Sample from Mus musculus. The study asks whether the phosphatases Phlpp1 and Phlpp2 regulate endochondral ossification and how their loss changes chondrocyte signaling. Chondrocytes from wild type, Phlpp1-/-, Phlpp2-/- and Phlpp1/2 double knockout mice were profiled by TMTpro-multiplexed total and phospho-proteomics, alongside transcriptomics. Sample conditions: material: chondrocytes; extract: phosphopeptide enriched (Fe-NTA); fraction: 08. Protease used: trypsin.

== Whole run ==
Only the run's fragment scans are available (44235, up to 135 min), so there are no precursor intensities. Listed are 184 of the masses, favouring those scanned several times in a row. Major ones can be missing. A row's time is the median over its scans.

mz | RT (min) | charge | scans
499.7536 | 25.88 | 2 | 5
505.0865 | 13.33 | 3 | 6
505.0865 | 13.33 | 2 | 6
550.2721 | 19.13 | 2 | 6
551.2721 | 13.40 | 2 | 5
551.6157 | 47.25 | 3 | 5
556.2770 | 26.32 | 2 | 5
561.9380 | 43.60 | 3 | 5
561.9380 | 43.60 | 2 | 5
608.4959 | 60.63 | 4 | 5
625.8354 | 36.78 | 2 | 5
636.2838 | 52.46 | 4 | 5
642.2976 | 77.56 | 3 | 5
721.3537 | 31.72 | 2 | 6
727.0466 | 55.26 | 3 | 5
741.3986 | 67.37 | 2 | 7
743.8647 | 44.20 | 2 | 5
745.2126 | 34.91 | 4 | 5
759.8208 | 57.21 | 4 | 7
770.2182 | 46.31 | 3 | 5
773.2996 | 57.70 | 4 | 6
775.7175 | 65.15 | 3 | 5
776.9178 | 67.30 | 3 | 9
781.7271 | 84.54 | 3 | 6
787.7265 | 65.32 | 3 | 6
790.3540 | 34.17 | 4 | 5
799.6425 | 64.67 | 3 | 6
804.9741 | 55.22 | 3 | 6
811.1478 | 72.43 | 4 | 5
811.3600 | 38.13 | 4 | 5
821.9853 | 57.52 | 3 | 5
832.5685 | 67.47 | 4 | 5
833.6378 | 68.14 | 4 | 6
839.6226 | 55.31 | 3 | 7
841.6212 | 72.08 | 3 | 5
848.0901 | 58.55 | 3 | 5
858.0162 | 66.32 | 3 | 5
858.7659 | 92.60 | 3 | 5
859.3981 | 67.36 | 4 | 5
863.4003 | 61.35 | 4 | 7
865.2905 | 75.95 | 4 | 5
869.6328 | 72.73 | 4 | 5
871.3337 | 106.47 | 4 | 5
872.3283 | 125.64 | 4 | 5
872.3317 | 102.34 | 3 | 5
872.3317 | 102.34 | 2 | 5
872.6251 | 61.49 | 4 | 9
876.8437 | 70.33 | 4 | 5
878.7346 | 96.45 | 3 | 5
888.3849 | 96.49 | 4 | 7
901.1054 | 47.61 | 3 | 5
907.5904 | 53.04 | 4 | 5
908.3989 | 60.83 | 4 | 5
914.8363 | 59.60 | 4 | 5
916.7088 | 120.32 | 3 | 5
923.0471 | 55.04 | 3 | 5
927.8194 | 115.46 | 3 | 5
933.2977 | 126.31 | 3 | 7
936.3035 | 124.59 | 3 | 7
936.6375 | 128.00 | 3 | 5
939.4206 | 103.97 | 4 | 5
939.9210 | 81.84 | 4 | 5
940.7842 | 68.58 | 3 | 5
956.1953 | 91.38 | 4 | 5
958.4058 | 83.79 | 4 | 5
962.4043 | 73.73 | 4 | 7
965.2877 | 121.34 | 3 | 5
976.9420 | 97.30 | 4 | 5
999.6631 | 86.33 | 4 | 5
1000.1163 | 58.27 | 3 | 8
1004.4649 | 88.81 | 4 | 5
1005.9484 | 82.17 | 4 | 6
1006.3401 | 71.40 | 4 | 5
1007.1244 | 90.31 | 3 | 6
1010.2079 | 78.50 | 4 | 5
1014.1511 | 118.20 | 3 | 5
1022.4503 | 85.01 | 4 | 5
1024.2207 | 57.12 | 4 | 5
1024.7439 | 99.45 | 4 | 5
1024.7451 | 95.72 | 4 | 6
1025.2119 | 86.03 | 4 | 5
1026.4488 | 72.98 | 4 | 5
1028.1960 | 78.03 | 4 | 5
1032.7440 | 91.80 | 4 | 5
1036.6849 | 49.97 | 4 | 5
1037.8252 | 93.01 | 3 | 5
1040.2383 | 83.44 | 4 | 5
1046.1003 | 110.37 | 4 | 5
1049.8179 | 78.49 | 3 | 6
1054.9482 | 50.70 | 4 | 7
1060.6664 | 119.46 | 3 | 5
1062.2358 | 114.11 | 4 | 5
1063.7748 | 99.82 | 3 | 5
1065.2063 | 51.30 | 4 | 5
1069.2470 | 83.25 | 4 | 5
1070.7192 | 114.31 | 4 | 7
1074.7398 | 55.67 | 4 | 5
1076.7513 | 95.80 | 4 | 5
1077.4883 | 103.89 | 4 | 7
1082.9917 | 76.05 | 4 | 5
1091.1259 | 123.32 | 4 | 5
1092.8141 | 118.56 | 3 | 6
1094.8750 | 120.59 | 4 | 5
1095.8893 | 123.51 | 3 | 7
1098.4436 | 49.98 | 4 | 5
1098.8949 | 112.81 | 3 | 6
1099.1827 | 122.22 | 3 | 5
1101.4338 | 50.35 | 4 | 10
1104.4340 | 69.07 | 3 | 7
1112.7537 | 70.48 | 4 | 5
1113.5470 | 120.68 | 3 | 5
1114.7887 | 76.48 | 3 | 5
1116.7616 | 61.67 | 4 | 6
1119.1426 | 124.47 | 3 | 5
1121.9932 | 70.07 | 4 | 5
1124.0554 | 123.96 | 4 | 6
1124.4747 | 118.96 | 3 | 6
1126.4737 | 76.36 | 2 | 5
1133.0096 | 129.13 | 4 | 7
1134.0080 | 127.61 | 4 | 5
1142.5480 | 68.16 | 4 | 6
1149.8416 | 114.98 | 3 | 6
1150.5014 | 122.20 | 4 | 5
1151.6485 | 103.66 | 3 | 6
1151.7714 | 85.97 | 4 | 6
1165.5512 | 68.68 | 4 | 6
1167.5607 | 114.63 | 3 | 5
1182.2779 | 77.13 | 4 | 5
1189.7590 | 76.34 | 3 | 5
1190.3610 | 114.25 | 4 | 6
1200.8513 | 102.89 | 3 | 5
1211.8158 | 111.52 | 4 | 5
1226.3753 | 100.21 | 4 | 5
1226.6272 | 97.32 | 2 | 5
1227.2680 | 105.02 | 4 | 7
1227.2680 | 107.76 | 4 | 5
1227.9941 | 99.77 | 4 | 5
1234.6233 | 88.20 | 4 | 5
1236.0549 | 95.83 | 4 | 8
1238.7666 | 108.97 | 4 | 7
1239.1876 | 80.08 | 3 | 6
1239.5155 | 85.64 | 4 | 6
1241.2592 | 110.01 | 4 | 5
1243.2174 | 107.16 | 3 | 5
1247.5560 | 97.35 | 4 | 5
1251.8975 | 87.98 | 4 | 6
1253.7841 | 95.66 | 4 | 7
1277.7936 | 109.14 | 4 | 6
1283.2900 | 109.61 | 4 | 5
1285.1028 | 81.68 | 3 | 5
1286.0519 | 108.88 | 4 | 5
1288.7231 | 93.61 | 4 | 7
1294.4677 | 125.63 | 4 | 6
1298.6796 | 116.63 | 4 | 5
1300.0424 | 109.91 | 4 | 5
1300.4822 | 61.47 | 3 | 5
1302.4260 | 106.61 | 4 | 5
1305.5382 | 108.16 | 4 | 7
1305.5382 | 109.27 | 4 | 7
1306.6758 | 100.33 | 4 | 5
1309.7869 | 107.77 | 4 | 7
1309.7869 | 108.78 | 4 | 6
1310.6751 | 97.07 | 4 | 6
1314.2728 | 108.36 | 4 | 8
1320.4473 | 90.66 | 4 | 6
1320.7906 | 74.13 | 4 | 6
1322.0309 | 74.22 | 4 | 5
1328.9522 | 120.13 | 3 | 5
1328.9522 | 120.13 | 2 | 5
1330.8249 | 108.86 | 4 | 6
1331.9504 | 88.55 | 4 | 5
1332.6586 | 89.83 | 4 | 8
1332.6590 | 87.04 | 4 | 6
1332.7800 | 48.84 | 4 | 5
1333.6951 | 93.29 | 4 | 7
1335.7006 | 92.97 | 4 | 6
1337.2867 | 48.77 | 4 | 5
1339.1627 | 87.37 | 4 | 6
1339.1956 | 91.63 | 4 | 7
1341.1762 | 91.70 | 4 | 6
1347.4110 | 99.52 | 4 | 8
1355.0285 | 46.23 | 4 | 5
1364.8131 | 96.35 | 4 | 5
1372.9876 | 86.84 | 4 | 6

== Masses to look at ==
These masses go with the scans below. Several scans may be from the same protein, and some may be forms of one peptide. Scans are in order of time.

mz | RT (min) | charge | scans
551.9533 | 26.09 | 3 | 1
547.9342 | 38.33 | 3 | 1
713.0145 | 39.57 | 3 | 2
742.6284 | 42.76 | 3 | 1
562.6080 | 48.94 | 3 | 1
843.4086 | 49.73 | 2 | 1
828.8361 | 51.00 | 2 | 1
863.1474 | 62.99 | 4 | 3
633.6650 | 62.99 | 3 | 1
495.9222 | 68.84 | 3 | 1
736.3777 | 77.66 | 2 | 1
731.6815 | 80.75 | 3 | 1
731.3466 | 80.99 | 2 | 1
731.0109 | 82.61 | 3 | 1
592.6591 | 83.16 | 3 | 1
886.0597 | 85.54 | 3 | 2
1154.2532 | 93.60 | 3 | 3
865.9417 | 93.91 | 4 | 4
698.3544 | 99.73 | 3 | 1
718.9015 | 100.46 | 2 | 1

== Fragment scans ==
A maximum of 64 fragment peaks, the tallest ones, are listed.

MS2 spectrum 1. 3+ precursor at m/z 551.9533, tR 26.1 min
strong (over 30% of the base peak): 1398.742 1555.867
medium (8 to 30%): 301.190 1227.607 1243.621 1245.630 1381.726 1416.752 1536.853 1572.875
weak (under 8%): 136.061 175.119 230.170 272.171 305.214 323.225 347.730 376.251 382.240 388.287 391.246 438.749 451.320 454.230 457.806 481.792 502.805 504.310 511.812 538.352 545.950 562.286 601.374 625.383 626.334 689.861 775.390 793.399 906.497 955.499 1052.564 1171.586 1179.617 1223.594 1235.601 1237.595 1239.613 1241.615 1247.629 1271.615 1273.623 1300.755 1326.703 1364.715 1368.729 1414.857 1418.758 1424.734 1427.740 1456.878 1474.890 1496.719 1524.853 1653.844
Sequence: [TMTpro]-AQSSDS[Phospho]SK[TMTpro]R [likely]; alternatively [TMTpro]-AQSS[Phospho]DSSK[TMTpro]R [long shot]; alternatively [TMTpro]-AQS[Phospho]SDSSK[TMTpro]R [long shot]
From: Vacuolar protein sorting-associated protein 51 homolog (Vps51, Q3UVL4)
Peak labels under the best match:
175.119 → y1
1653.844 → prec
305.214 → intact tag
376.251 → b1
382.240 → y4-H3PO4(2+)
504.310 → b2
793.399 → b5
347.730 → y3(2+)
545.950 → prec-H2O(3+)
1052.564 → y7-H3PO4
775.390 → b5-H2O

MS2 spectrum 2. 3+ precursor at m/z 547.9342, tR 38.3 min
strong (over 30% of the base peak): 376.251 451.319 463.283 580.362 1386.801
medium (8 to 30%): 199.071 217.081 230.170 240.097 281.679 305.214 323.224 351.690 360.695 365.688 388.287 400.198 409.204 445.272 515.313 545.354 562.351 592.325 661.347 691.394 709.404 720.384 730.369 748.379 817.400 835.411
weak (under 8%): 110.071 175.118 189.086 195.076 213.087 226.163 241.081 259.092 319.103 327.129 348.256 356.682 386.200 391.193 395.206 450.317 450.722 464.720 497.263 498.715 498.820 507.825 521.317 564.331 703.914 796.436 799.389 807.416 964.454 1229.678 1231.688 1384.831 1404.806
Sequence: [TMTpro]-ASES[Phospho]SSEEK[TMTpro] [likely]; alternatively [TMTpro]-ASESS[Phospho]SEEK[TMTpro] [long shot]
From: Protein SON (Son, Q9QX47)
Peak labels under the best match:
451.319 → y1
580.362 → y2
376.251 → b1
463.283 → b2
305.214 → intact tag
748.379 → b5-H3PO4
562.351 → y2-H2O
709.404 → y3
661.347 → b4-H3PO4
592.325 → b3
691.394 → y3-H2O
835.411 → b6-H3PO4
199.071 → int. SE-H2O
217.081 → int. SE
281.679 → y2-H2O(2+)
445.272 → b2-H2O
348.256 → a1
189.086 → int. SE-CO
241.081 → int. EE-H2O
964.454 → b7-H3PO4
796.436 → y4
259.092 → int. EE
564.331 → a3
226.163 → y1(2+)

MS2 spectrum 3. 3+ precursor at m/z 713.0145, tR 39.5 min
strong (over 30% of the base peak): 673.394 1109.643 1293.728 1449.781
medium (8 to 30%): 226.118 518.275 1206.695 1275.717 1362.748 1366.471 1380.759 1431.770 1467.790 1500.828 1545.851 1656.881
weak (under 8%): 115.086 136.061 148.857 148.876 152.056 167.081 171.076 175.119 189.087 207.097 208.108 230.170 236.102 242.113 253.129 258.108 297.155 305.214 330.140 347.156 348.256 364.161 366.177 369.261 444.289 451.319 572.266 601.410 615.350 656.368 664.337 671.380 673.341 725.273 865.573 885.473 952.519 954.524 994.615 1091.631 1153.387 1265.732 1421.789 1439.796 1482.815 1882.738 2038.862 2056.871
Sequence: [TMTpro]-K[TMTpro]QEDPSSSPQAS[Phospho]TS [likely]; alternatively [TMTpro]-K[TMTpro]QEDPSSS[Phospho]PQASTS [long shot]; alternatively [TMTpro]-K[TMTpro]QEDPSSSPQAST[Phospho]S [long shot]
From: Thiamine transporter 1 (Slc19a2, Q9EQN9)
Peak labels under the best match:
1109.643 → b4
1293.728 → b6
1449.781 → b8-H2O
1467.790 → b8
1206.695 → b5
1362.748 → b7-H2O
1275.717 → b6-H2O
1380.759 → b7
226.118 → int. PQ
189.087 → y2-H2O
258.108 → int. QE
994.615 → b3
1265.732 → a6
1439.796 → a8
865.573 → b2
572.266 → y6-H3PO4
305.214 → intact tag
347.156 → y4-H3PO4
207.097 → y2
1091.631 → b4-H2O
369.261 → b1(2+)
297.155 → int. PQA

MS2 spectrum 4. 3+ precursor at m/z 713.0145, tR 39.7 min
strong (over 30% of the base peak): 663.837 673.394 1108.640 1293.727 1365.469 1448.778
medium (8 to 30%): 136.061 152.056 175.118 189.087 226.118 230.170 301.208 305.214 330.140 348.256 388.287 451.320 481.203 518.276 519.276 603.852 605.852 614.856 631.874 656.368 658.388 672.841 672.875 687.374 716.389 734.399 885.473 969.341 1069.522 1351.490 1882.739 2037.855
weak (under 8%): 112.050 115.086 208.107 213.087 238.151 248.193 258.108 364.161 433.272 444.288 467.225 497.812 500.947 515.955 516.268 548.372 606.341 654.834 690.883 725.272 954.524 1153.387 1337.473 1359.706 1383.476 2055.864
Sequence: [TMTpro]-K[TMTpro]QEDPSSSPQAS[Phospho]TS [toss-up]; alternatively [TMTpro]-K[TMTpro]QEDPSSSPQAST[Phospho]S [long shot]; alternatively [TMTpro]-K[TMTpro]QEDPSSS[Phospho]PQASTS [long shot]
From: Thiamine transporter 1 (Slc19a2, Q9EQN9)
Peak labels under the best match:
1293.727 → b6
305.214 → intact tag
734.399 → b8(2+)
603.852 → b5(2+)
189.087 → y2-H2O
690.883 → b7(2+)
497.812 → b3(2+)

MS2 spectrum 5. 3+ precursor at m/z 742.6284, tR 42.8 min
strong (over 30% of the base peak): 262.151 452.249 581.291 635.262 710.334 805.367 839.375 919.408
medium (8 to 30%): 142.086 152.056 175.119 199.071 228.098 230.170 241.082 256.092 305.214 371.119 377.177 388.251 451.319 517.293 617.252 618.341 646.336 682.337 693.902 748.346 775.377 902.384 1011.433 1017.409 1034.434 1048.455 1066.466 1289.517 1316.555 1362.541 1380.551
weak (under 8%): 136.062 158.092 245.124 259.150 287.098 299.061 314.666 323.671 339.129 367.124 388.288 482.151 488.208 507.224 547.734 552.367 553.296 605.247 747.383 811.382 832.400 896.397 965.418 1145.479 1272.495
Sequence: [TMTpro]-M[Oxidation]EEEGS[Phospho]EDNGLEEDSR [near certain]
From: Scaffold attachment factor B2 (Safb2, Q80YR5)
Peak labels:
262.151 → y2
635.262 → y5
805.367 → y7
452.249 → b1
710.334 → b3
581.291 → b2
839.375 → b4
919.408 → y8
646.336 → b3-CH4SO
775.377 → b4-CH4SO
748.346 → y6
1034.434 → y9
1380.551 → b10-H3PO4
617.252 → y5-H2O
377.177 → y3
517.293 → b2-CH4SO
175.119 → y1
305.214 → intact tag
1017.409 → y9-NH3
902.384 → y8-NH3
1289.517 → y12-H3PO4
682.337 → a3
553.296 → a2
245.124 → y2-NH3
965.418 → b6-H3PO4
896.397 → b5
832.400 → b5-CH4SO
158.092 → y1-NH3
811.382 → a4
488.208 → y4-H2O
287.098 → int. DNG

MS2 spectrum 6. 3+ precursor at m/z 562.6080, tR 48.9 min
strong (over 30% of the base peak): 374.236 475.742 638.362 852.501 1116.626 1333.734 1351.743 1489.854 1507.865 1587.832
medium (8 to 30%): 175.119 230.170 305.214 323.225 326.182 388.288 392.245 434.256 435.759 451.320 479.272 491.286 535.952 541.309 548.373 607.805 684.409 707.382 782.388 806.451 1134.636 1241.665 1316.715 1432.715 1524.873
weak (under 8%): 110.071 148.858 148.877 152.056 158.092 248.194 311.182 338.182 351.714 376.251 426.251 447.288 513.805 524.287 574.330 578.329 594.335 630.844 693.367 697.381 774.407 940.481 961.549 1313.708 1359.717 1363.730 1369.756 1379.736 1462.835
Sequence: [TMTpro]-S[Phospho]PGRVS[Phospho]PPTPAR [near certain]
From: Histone acetyltransferase KAT8 (Kat8, Q9D1P2)
Peak labels:
638.362 → y6
1116.626 → y11-H3PO4
475.742 → b6-H3PO4(2+)
175.119 → y1
684.409 → b4-H3PO4
305.214 → intact tag
782.388 → b4
806.451 → y8-H3PO4
541.309 → y5
392.245 → b5-H3PO4(2+)
326.182 → y3-NH3
607.805 → y11(2+)
707.382 → y7-H3PO4
311.182 → int. PGR
158.092 → y1-NH3
524.287 → y5-NH3

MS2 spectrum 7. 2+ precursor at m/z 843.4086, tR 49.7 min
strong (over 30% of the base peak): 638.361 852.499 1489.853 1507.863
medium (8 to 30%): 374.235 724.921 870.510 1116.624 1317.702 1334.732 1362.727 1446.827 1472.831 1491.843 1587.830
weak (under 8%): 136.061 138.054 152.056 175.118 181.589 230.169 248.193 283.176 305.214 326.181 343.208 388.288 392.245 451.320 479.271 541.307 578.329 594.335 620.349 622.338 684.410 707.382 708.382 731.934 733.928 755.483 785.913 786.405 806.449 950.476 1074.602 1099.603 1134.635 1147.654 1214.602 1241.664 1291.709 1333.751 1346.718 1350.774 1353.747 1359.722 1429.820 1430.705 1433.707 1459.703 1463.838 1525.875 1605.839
The same neutral mass as scan 6, at another charge. The peaks in common include scan 6's y1, y5 and y6.
Sequence: [TMTpro]-S[Phospho]PGRVS[Phospho]PPTPAR [near certain]
From: Histone acetyltransferase KAT8 (Kat8, Q9D1P2)
Peak labels:
638.361 → y6
1116.624 → y11-H3PO4
175.118 → y1
343.208 → y3
1214.602 → y11
806.449 → y8-H3PO4
305.214 → intact tag
950.476 → b6-H3PO4
326.181 → y3-NH3
684.410 → b4-H3PO4
620.349 → y6-H2O
707.382 → y7-H3PO4
541.307 → y5

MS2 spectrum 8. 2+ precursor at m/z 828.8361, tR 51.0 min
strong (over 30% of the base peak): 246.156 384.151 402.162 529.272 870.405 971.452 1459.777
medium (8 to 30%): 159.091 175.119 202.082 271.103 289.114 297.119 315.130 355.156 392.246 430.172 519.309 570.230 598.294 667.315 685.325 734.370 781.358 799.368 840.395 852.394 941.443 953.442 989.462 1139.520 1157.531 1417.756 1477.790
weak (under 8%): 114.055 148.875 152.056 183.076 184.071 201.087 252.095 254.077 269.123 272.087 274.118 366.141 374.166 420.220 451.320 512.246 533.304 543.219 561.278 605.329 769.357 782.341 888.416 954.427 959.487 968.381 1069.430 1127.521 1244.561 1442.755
Sequence: [Acetyl]-ASNSWTANSS[Phospho]PGEAR [very likely]
From: Transcriptional enhancer factor TEF-5 (Tead3, P70210)
Peak labels:
529.272 → y5
971.452 → y10-H3PO4
384.151 → b4-H2O
246.156 → y2
870.405 → y9-H3PO4
402.162 → b4
202.082 → int. SN
175.119 → y1
685.325 → y7-H3PO4
271.103 → int. SNS-H2O
297.119 → b3-H2O
799.368 → y8-H3PO4
1157.531 → y11-H3PO4
315.130 → b3
159.091 → imm W
598.294 → y6-H3PO4
289.114 → int. SNS
570.230 → b5-H2O
1069.430 → y10
184.071 → int. SN-H2O
201.087 → b2
374.166 → a4
512.246 → y5-NH3
968.381 → y9
114.055 → b1
183.076 → b2-H2O
1244.561 → y12-H3PO4
274.118 → int. SW

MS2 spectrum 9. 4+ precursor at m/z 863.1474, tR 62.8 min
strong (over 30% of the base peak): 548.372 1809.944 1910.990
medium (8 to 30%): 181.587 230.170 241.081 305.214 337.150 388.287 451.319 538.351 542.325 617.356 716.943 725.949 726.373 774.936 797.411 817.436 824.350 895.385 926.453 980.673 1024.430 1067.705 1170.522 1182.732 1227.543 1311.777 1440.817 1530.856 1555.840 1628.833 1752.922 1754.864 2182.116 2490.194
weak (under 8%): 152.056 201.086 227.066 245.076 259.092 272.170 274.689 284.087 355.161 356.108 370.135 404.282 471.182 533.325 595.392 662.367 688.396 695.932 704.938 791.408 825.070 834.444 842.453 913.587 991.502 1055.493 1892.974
Sequence: [TMTpro]-VEEEQEADEEDVSEEEAEDREGASK[TMTpro] via the M+3 peak [likely]; alternatively [TMTpro]-VEEEQ[Deamidated]EADEEDVSEEEAEDREGASK[TMTpro] via the M+2 peak [long shot]
From: Thioredoxin-related transmembrane protein 1 (Tmx1, Q8VBT0)
Peak labels under the best match:
451.319 → y1
305.214 → intact tag
538.351 → y2
662.367 → b3
791.408 → b4
533.325 → b2
404.282 → b1

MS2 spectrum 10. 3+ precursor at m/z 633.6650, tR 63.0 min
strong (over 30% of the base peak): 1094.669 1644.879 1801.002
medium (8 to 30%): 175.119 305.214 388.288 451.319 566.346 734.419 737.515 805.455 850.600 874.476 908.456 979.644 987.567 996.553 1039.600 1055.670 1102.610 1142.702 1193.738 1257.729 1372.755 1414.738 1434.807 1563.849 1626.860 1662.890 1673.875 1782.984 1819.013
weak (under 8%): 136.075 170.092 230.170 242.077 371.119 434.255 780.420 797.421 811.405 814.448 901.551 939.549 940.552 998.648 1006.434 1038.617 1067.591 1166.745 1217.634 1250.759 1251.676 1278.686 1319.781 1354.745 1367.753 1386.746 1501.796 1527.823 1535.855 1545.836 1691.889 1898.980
Sequence: [TMTpro]-ESHRLS[Phospho]APSYLVR [near certain]
From: Protein salvador homolog 1 (Sav1, Q8VEB2)
Peak labels:
305.214 → intact tag
996.553 → b6-H3PO4
175.119 → y1
987.567 → y9-H3PO4
734.419 → y6
805.455 → y7
874.476 → y8-H3PO4
1414.738 → b10-H3PO4
814.448 → b4
1527.823 → b11-H3PO4
1367.753 → y12-H3PO4
1251.676 → b9-H3PO4
1898.980 → prec
1067.591 → b7-H3PO4
797.421 → b4-NH3
434.255 → b1
136.075 → imm Y

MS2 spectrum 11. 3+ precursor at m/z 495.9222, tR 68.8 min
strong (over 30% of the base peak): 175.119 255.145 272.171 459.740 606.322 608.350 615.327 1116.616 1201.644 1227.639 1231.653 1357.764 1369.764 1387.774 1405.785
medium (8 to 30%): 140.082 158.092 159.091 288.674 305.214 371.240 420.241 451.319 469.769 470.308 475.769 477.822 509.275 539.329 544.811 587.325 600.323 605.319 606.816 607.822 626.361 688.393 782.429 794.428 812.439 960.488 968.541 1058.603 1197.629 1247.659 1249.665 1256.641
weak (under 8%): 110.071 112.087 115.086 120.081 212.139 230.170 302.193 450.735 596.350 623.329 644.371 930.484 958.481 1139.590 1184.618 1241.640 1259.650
Sequence: [TMTpro]-DRWSS[Phospho]VVPR [very likely]
From: Transient receptor potential cation channel subfamily V member 4 (Trpv4, Q9EPK8)
Peak labels:
255.145 → y2-NH3
272.171 → y2
175.119 → y1
459.740 → b5-H3PO4(2+)
1116.616 → b7-H3PO4
968.541 → y8-H3PO4
159.091 → imm W
288.674 → b2(2+)
539.329 → y5-H3PO4
509.275 → b6-H3PO4(2+)
470.308 → y4
371.240 → y3
420.241 → b1
812.439 → y7-H3PO4
626.361 → y6-H3PO4
305.214 → intact tag
158.092 → y1-NH3
112.087 → imm R-NH3

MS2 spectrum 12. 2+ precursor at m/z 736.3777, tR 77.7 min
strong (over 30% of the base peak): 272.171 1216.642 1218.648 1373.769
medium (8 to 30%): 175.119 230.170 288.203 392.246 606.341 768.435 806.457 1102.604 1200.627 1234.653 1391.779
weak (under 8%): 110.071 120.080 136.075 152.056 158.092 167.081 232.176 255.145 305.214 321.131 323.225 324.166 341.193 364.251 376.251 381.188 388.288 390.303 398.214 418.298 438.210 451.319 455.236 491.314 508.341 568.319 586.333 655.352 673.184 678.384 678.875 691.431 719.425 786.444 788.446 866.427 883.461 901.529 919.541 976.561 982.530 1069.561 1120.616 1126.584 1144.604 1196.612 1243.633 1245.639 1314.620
Sequence: [TMTpro]-SVDISLGGS[Phospho]PR [near certain]
From: Pleckstrin homology domain-containing family A member 7 (Plekha7, Q3UIL6)
Peak labels:
272.171 → y2
768.435 → y8-H3PO4
606.341 → b3
175.119 → y1
1102.604 → b9-H3PO4
806.457 → b5
392.246 → b1
305.214 → intact tag
719.425 → b4
255.145 → y2-NH3
976.561 → b7
788.446 → b5-H2O
919.541 → b6
883.461 → y9-H3PO4
982.530 → y10-H3PO4
455.236 → y5-H3PO4
491.314 → b2
901.529 → b6-H2O
655.352 → y7-H3PO4
568.319 → y6-H3PO4
158.092 → y1-NH3
691.431 → a4
364.251 → a1
341.193 → y3-H3PO4
398.214 → y4-H3PO4

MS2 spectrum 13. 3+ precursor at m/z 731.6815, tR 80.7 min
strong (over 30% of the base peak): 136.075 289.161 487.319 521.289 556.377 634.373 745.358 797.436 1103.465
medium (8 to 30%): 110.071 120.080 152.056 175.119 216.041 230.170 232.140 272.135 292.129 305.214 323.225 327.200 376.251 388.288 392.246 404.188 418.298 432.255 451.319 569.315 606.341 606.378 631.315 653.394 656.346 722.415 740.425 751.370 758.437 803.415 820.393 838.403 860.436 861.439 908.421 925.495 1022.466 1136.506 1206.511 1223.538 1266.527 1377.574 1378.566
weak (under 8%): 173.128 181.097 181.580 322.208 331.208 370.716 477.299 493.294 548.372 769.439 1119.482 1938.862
Sequence: [TMTpro]-SEIYQYY[Phospho]GFSHTVGR via the M+2 peak [very likely]
From: Transient receptor potential cation channel subfamily V member 4 (Trpv4, Q9EPK8)
Peak labels:
634.373 → b3
136.075 → imm Y
521.289 → b2
797.436 → b4
1103.465 → y9
925.495 → b5
1266.527 → y10
861.439 → y8 iso1
175.119 → y1
860.436 → y8
305.214 → intact tag
656.346 → y6
432.255 → y4
110.071 → imm H
216.041 → imm Y(ph)
569.315 → y5
606.378 → a3
232.140 → y2
120.080 → imm F
392.246 → b1
803.415 → y7
292.129 → int. YQ
493.294 → a2
769.439 → a4
331.208 → y3

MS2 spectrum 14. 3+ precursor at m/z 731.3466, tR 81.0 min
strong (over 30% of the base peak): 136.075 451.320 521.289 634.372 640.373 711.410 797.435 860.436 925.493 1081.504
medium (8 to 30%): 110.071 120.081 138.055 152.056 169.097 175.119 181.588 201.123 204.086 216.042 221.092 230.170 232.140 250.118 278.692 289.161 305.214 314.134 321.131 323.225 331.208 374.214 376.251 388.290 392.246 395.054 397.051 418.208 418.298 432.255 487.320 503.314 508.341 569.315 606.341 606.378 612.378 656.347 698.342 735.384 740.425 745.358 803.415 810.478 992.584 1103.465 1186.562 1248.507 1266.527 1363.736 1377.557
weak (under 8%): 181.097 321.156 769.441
Sequence: [TMTpro]-SEIYQYY[Phospho]GFSHTVGR via the M+1 peak [very likely]
From: Transient receptor potential cation channel subfamily V member 4 (Trpv4, Q9EPK8)
Peak labels:
634.372 → b3
136.075 → imm Y
521.289 → b2
860.436 → y8
797.435 → b4
925.493 → b5
175.119 → y1
432.255 → y4
305.214 → intact tag
1266.527 → y10
656.347 → y6
1103.465 → y9
110.071 → imm H
569.315 → y5
606.378 → a3
216.042 → imm Y(ph)
120.081 → imm F
392.246 → b1
1377.557 → y11-NH3
232.140 → y2
331.208 → y3
1248.507 → y10-H2O
201.123 → int. TV
803.415 → y7
769.441 → a4

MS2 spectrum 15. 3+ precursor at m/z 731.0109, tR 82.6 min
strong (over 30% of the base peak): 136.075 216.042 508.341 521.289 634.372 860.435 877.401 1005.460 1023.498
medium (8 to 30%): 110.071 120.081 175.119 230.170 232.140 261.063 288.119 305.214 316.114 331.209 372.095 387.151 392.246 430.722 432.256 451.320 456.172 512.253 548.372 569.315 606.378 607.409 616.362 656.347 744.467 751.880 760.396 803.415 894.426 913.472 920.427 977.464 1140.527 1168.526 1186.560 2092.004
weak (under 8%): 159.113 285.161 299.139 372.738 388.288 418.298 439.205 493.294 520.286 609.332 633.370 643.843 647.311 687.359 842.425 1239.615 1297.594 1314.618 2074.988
Sequence: [TMTpro]-SEIY[Phospho]QYYGFSHTVGR [near certain]
From: Transient receptor potential cation channel subfamily V member 4 (Trpv4, Q9EPK8)
Peak labels:
634.372 → b3
860.435 → y8
216.042 → imm Y(ph)
136.075 → imm Y
1023.498 → y9
521.289 → b2
1005.460 → b5
877.401 → b4
656.347 → y6
1186.560 → y10
432.256 → y4
569.315 → y5
803.415 → y7
1168.526 → b6
606.378 → a3
110.071 → imm H
175.119 → y1
372.095 → int. Y[Phospho]Q
977.464 → a5
120.081 → imm F
392.246 → b1
331.209 → y3
232.140 → y2
305.214 → intact tag
616.362 → b3-H2O
430.722 → y8(2+)
512.253 → y9(2+)
1140.527 → a6
1314.618 → y11
842.425 → y8-H2O
285.161 → y5(2+)
1297.594 → y11-NH3
493.294 → a2

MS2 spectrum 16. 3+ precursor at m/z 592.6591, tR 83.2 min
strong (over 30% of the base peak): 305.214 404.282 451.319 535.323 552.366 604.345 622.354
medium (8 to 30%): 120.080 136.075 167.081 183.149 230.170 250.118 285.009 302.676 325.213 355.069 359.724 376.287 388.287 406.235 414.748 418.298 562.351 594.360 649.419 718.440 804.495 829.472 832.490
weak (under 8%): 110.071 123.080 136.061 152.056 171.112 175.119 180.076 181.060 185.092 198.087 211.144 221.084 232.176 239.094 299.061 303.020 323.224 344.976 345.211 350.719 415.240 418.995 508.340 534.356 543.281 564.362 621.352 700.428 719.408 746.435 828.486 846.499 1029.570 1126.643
Sequence: [TMTpro]-VMSPLQS[Phospho]PTK[TMTpro] [near certain]
From: Pleckstrin homology domain-containing family A member 7 (Plekha7, Q3UIL6)
Peak labels:
622.354 → b3
451.319 → y1
604.345 → b3-H2O
404.282 → b1
535.323 → b2
552.366 → y2
305.214 → intact tag
649.419 → y3
359.724 → y4-H3PO4(2+)
832.490 → b5
376.287 → a1
804.495 → a5
325.213 → y3(2+)
167.081 → int. SP-H2O
594.360 → a3
718.440 → y4-H3PO4
183.149 → int. PL-CO
534.356 → y2-H2O
846.499 → y5-H3PO4
1029.570 → b7-H3PO4
211.144 → int. PL
185.092 → int. SP
719.408 → b4

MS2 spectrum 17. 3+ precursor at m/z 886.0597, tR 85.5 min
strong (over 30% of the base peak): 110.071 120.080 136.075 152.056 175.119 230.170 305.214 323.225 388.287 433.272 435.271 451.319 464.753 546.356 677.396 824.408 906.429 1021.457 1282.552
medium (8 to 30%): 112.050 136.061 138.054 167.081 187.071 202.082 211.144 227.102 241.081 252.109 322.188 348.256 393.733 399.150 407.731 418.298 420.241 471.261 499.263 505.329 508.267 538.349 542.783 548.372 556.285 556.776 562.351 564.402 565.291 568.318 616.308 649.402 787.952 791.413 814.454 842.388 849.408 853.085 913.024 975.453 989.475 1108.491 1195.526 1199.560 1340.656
Sequence: [TMTpro]-QLMHNSNFS[Phospho]SSN[Deamidated]GSTEDLFR [very likely]
From: Rab11 family-interacting protein 4 (Rab11fip4, Q8BQP8)
Peak labels:
906.429 → y8-H2O
677.396 → b3
110.071 → imm H
175.119 → y1
305.214 → intact tag
435.271 → y3
464.753 → b5(2+)
546.356 → b2
433.272 → b1
1021.457 → y9-H2O
1282.552 → y12-H3PO4
120.080 → imm F
565.291 → b7(2+)
407.731 → b4(2+)
556.776 → b7-NH3(2+)
1195.526 → y11-H2O
814.454 → b4
202.082 → int. NS
849.408 → y7-H2O
499.263 → b6-H2O(2+)
556.285 → b7-H2O(2+)
649.402 → a3
252.109 → int. HN
322.188 → y2
508.267 → b6(2+)
1108.491 → y10-H2O

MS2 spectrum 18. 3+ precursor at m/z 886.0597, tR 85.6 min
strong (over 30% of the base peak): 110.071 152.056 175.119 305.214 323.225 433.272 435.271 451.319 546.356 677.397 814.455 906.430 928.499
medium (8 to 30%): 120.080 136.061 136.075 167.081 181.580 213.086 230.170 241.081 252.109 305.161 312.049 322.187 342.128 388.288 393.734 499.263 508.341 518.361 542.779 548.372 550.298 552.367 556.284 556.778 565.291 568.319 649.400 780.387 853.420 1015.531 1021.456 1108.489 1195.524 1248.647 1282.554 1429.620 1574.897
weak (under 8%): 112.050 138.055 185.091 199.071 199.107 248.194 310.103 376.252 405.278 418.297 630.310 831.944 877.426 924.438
The same precursor as scan 17 and at about the same time. Recurring here: scan 17's b1, b2, b3, b4, b7(2+), y1, y2 and y3.
Sequence: [TMTpro]-QLMHNSNFS[Phospho]SSN[Deamidated]GSTEDLFR [very likely]
From: Rab11 family-interacting protein 4 (Rab11fip4, Q8BQP8)
Peak labels:
677.397 → b3
906.430 → y8-H2O
546.356 → b2
814.455 → b4
110.071 → imm H
928.499 → b5
435.271 → y3
175.119 → y1
433.272 → b1
305.214 → intact tag
1282.554 → y12-H3PO4
1021.456 → y9-H2O
1195.524 → y11-H2O
1015.531 → b6
565.291 → b7(2+)
1108.489 → y10-H2O
120.080 → imm F
550.298 → y4
556.778 → b7-NH3(2+)
252.109 → int. HN
499.263 → b6-H2O(2+)
322.187 → y2
556.284 → b7-H2O(2+)
780.387 → y6
649.400 → a3
518.361 → a2
1429.620 → y13-H3PO4
305.161 → y2-NH3
924.438 → y8
405.278 → a1
630.310 → b8-NH3(2+)

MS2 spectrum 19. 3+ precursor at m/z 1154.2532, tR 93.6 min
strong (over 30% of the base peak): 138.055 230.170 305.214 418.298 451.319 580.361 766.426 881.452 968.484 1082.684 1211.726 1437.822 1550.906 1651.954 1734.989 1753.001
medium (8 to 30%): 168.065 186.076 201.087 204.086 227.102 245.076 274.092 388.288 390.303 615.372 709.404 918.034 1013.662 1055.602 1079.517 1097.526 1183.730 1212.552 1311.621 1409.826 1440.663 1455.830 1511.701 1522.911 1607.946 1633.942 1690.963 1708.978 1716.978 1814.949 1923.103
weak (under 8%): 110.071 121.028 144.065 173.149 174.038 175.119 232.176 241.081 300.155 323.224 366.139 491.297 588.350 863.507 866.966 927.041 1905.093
Sequence: [TMTpro]-LYK[TMTpro]SEPELT[Phospho]TVAEVDESN[Deamidated]GEEK[TMTpro] [very likely]
From: Pleckstrin homology domain containing, family A member 5 (Plekha5, E9Q6H8)
Peak labels:
766.426 → y4
451.319 → y1
1437.822 → b7-H2O
1211.726 → b5-H2O
580.361 → y2
418.298 → b1
305.214 → intact tag
1550.906 → b8-H2O
881.452 → y5
1753.001 → b10-H3PO4
1082.684 → b4-H2O
1651.954 → b9-H3PO4
968.484 → y6
1212.552 → y8
1013.662 → b3
1097.526 → y7
1923.103 → b12-H3PO4
390.303 → a1
1311.621 → y9
1511.701 → y11
1079.517 → y7-H2O
1440.663 → y10
227.102 → int. EP
1455.830 → b7
615.372 → b5(2+)
709.404 → y3
245.076 → int. DE
201.087 → int. AE
300.155 → int. VAE

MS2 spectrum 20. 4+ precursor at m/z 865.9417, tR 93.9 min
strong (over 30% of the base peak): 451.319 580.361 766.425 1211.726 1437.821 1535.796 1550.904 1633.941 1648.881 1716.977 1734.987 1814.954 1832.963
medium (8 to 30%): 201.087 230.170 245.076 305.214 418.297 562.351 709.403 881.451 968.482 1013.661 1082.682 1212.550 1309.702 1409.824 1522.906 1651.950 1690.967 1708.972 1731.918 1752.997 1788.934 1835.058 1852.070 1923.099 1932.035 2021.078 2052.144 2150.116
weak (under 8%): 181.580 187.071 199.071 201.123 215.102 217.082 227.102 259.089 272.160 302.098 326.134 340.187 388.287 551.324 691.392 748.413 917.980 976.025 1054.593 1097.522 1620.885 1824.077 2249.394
Same neutral mass as scan 19, in a different charge state and at about the same time. Shared peaks include scan 19's y1, y2, y3, y4, y5, y6, y7 and y8.
Sequence: [TMTpro]-LYK[TMTpro]SEPELT[Phospho]TVAEVDESN[Deamidated]GEEK[TMTpro] [very likely]
From: Pleckstrin homology domain containing, family A member 5 (Plekha5, E9Q6H8)
Peak labels:
1437.821 → b7-H2O
1211.726 → b5-H2O
451.319 → y1
580.361 → y2
1550.904 → b8-H2O
766.425 → y4
1832.963 → b10-H2O
1752.997 → b10-H3PO4
1731.918 → b9-H2O
881.451 → y5
968.482 → y6
1923.099 → b12-H3PO4
1651.950 → b9-H3PO4
2052.144 → b13-H3PO4
1932.035 → b11-H2O
709.403 → y3
1013.661 → b3
1852.070 → b11-H3PO4
245.076 → int. DE
305.214 → intact tag
418.297 → b1
1212.550 → y8
201.087 → int. AE
1082.682 → b4-H2O
2150.116 → b13
2021.078 → b12
562.351 → y2-H2O
201.123 → int. TV
302.098 → int. N[Deamidated]GE
215.102 → int. VD
1097.522 → y7
340.187 → int. PEL
187.071 → int. GE
227.102 → int. EP
272.160 → int. TVA
748.413 → y4-H2O
691.392 → y3-H2O
199.071 → int. SE-H2O
217.082 → int. SE

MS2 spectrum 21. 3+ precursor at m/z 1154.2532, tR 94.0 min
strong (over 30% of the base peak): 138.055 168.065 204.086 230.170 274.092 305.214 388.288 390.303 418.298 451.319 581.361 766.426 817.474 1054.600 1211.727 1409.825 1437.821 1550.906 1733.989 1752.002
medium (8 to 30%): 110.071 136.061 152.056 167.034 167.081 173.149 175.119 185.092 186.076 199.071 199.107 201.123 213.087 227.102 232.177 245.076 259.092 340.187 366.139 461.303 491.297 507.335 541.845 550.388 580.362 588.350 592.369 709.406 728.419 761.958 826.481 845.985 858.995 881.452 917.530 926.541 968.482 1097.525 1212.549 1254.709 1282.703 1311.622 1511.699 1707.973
Same precursor as scan 19 and at about the same time. A modification may sit on another residue here, which would move the fragments between the two sites. Recurring here: scan 19's b1, y1, y2, y3, y4 and y5.
Sequence: [TMTpro]-LYK[TMTpro]SEPELTTVAEVDES[Phospho]N[Deamidated]GEEK[TMTpro] [likely]; alternatively [TMTpro]-LYK[TMTpro]S[Phospho]EPELTTVAEVDESNGEEK[TMTpro] via the M+1 peak [long shot]
From: Pleckstrin homology domain containing, family A member 5 (Plekha5, E9Q6H8)
Peak labels under the best match:
1211.727 → b5-H2O
766.426 → y4
305.214 → intact tag
451.319 → y1
418.298 → b1
1550.906 → b8-H2O
1437.821 → b7-H2O
390.303 → a1
581.361 → b2
580.362 → y2
881.452 → y5
541.845 → b4-H2O(2+)
826.481 → b9-H2O(2+)
728.419 → b7(2+)
340.187 → int. PEL
507.335 → b3(2+)
926.541 → b11-H2O(2+)
709.406 → y3

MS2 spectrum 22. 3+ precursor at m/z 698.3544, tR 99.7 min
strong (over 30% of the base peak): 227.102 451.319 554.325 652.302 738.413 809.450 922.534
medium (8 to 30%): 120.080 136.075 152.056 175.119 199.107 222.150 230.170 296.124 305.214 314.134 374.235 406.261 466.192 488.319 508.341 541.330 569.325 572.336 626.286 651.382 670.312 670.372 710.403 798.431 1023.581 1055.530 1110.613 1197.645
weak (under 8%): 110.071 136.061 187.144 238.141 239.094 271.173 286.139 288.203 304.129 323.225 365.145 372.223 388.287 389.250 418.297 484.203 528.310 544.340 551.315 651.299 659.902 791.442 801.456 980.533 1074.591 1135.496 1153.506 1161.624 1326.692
Sequence: [TMTpro]-S[Phospho]PTPESSTIASYVTLR [near certain]
From: Pleckstrin homology domain containing, family A member 5 (Plekha5, E9Q6H8)
Peak labels:
809.450 → y7
652.302 → b3-H2O
738.413 → y6
922.534 → y8
227.102 → int. PE
1197.645 → y11
314.134 → int. PES
572.336 → b3-H3PO4
1023.581 → y9
199.107 → int. PT
175.119 → y1
305.214 → intact tag
136.075 → imm Y
1110.613 → y10
651.382 → y5
488.319 → y4
670.312 → b3
296.124 → int. PES-H2O
798.431 → b5-H3PO4
389.250 → y3
271.173 → y2-NH3
791.442 → y7-H2O
1326.692 → y12
372.223 → y3-NH3
1153.506 → b8-H2O
288.203 → y2

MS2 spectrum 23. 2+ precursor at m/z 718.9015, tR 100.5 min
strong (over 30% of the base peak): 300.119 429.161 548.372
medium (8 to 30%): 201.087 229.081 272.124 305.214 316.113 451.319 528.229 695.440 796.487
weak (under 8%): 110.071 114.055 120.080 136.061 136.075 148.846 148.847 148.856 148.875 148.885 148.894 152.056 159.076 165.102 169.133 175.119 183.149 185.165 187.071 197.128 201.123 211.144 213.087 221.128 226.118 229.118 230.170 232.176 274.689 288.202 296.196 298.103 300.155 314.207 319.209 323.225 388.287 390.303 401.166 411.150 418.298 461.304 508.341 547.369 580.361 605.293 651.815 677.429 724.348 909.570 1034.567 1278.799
Sequence: [Acetyl]-ADAEVITFPK[TMTpro] [near certain]
From: H/ACA ribonucleoprotein complex subunit DKC1 (Dkc1, Q9ESX5)
Peak labels:
548.372 → y2
429.161 → b4
300.119 → b3
451.319 → y1
528.229 → b5
316.113 → int. DAE
272.124 → a3
695.440 → y3
201.087 → a2
796.487 → y4
229.081 → b2
305.214 → intact tag
120.080 → imm F
909.570 → y5
187.071 → int. DA
411.150 → b4-H2O
296.196 → int. VIT-H2O
229.118 → int. EV
298.103 → int. DAE-H2O
159.076 → int. DA-CO
114.055 → b1
677.429 → y3-H2O
314.207 → int. VIT
401.166 → a4
724.348 → b7-H2O
300.155 → int. AEV
201.123 → int. EV-CO

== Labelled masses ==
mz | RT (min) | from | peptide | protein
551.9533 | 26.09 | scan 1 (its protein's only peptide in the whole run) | [TMTpro]-AQSSDS[Phospho]SK[TMTpro]R (site uncertain) | Vps51 (rests on one peptide)
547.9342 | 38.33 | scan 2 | [TMTpro]-ASES[Phospho]SSEEK[TMTpro] (site uncertain) | Son
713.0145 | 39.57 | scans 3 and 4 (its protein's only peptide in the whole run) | [TMTpro]-K[TMTpro]QEDPSSSPQAS[Phospho]TS (site uncertain) | Slc19a2 (rests on one peptide)
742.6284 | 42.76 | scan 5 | [TMTpro]-M[Oxidation]EEEGS[Phospho]EDNGLEEDSR | Safb2
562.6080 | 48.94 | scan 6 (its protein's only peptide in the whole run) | [TMTpro]-S[Phospho]PGRVS[Phospho]PPTPAR | Kat8 (rests on one peptide)
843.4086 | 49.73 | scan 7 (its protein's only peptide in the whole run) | [TMTpro]-S[Phospho]PGRVS[Phospho]PPTPAR | Kat8 (rests on one peptide)
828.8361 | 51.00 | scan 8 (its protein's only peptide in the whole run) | [Acetyl]-ASNSWTANSS[Phospho]PGEAR | Tead3 (rests on one peptide)
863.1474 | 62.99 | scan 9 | [TMTpro]-VEEEQEADEEDVSEEEAEDREGASK[TMTpro] via the M+3 peak (uncertain) | Tmx1
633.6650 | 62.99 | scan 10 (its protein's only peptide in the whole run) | [TMTpro]-ESHRLS[Phospho]APSYLVR | Sav1 (rests on one peptide)
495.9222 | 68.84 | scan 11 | [TMTpro]-DRWSS[Phospho]VVPR | Trpv4
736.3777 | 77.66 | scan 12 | [TMTpro]-SVDISLGGS[Phospho]PR | Plekha7
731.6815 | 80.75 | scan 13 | [TMTpro]-SEIYQYY[Phospho]GFSHTVGR via the M+2 peak | Trpv4
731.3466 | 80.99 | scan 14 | [TMTpro]-SEIYQYY[Phospho]GFSHTVGR via the M+1 peak | Trpv4
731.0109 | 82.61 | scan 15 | [TMTpro]-SEIY[Phospho]QYYGFSHTVGR | Trpv4
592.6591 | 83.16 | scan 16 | [TMTpro]-VMSPLQS[Phospho]PTK[TMTpro] | Plekha7
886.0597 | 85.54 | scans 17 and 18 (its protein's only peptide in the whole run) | [TMTpro]-QLMHNSNFS[Phospho]SSN[Deamidated]GSTEDLFR | Rab11fip4 (rests on one peptide)
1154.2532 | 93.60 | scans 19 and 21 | [TMTpro]-LYK[TMTpro]SEPELT[Phospho]TVAEVDESN[Deamidated]GEEK[TMTpro] | Plekha5
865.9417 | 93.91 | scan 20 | [TMTpro]-LYK[TMTpro]SEPELT[Phospho]TVAEVDESN[Deamidated]GEEK[TMTpro] | Plekha5
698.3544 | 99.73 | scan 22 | [TMTpro]-S[Phospho]PTPESSTIASYVTLR | Plekha5
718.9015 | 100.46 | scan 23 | [Acetyl]-ADAEVITFPK[TMTpro] | Dkc1

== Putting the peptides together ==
- Scans 11, 13, 14 and 15: 2 peptides of Transient receptor potential cation channel subfamily V member 4 (Trpv4, Q9EPK8). These scans cover residues 802-816 and 820-828 of its 871 residues.
- Scans 12 and 16: 2 peptides of Pleckstrin homology domain-containing family A member 7 (Plekha7, Q3UIL6). These scans cover residues 601-611 and 898-907 of its 1118 residues.
- Scans 19, 20, 21 and 22: 2 peptides of Pleckstrin homology domain containing, family A member 5 (Plekha5, E9Q6H8). These scans cover residues 972-993 and 1020-1035 of its 1269 residues.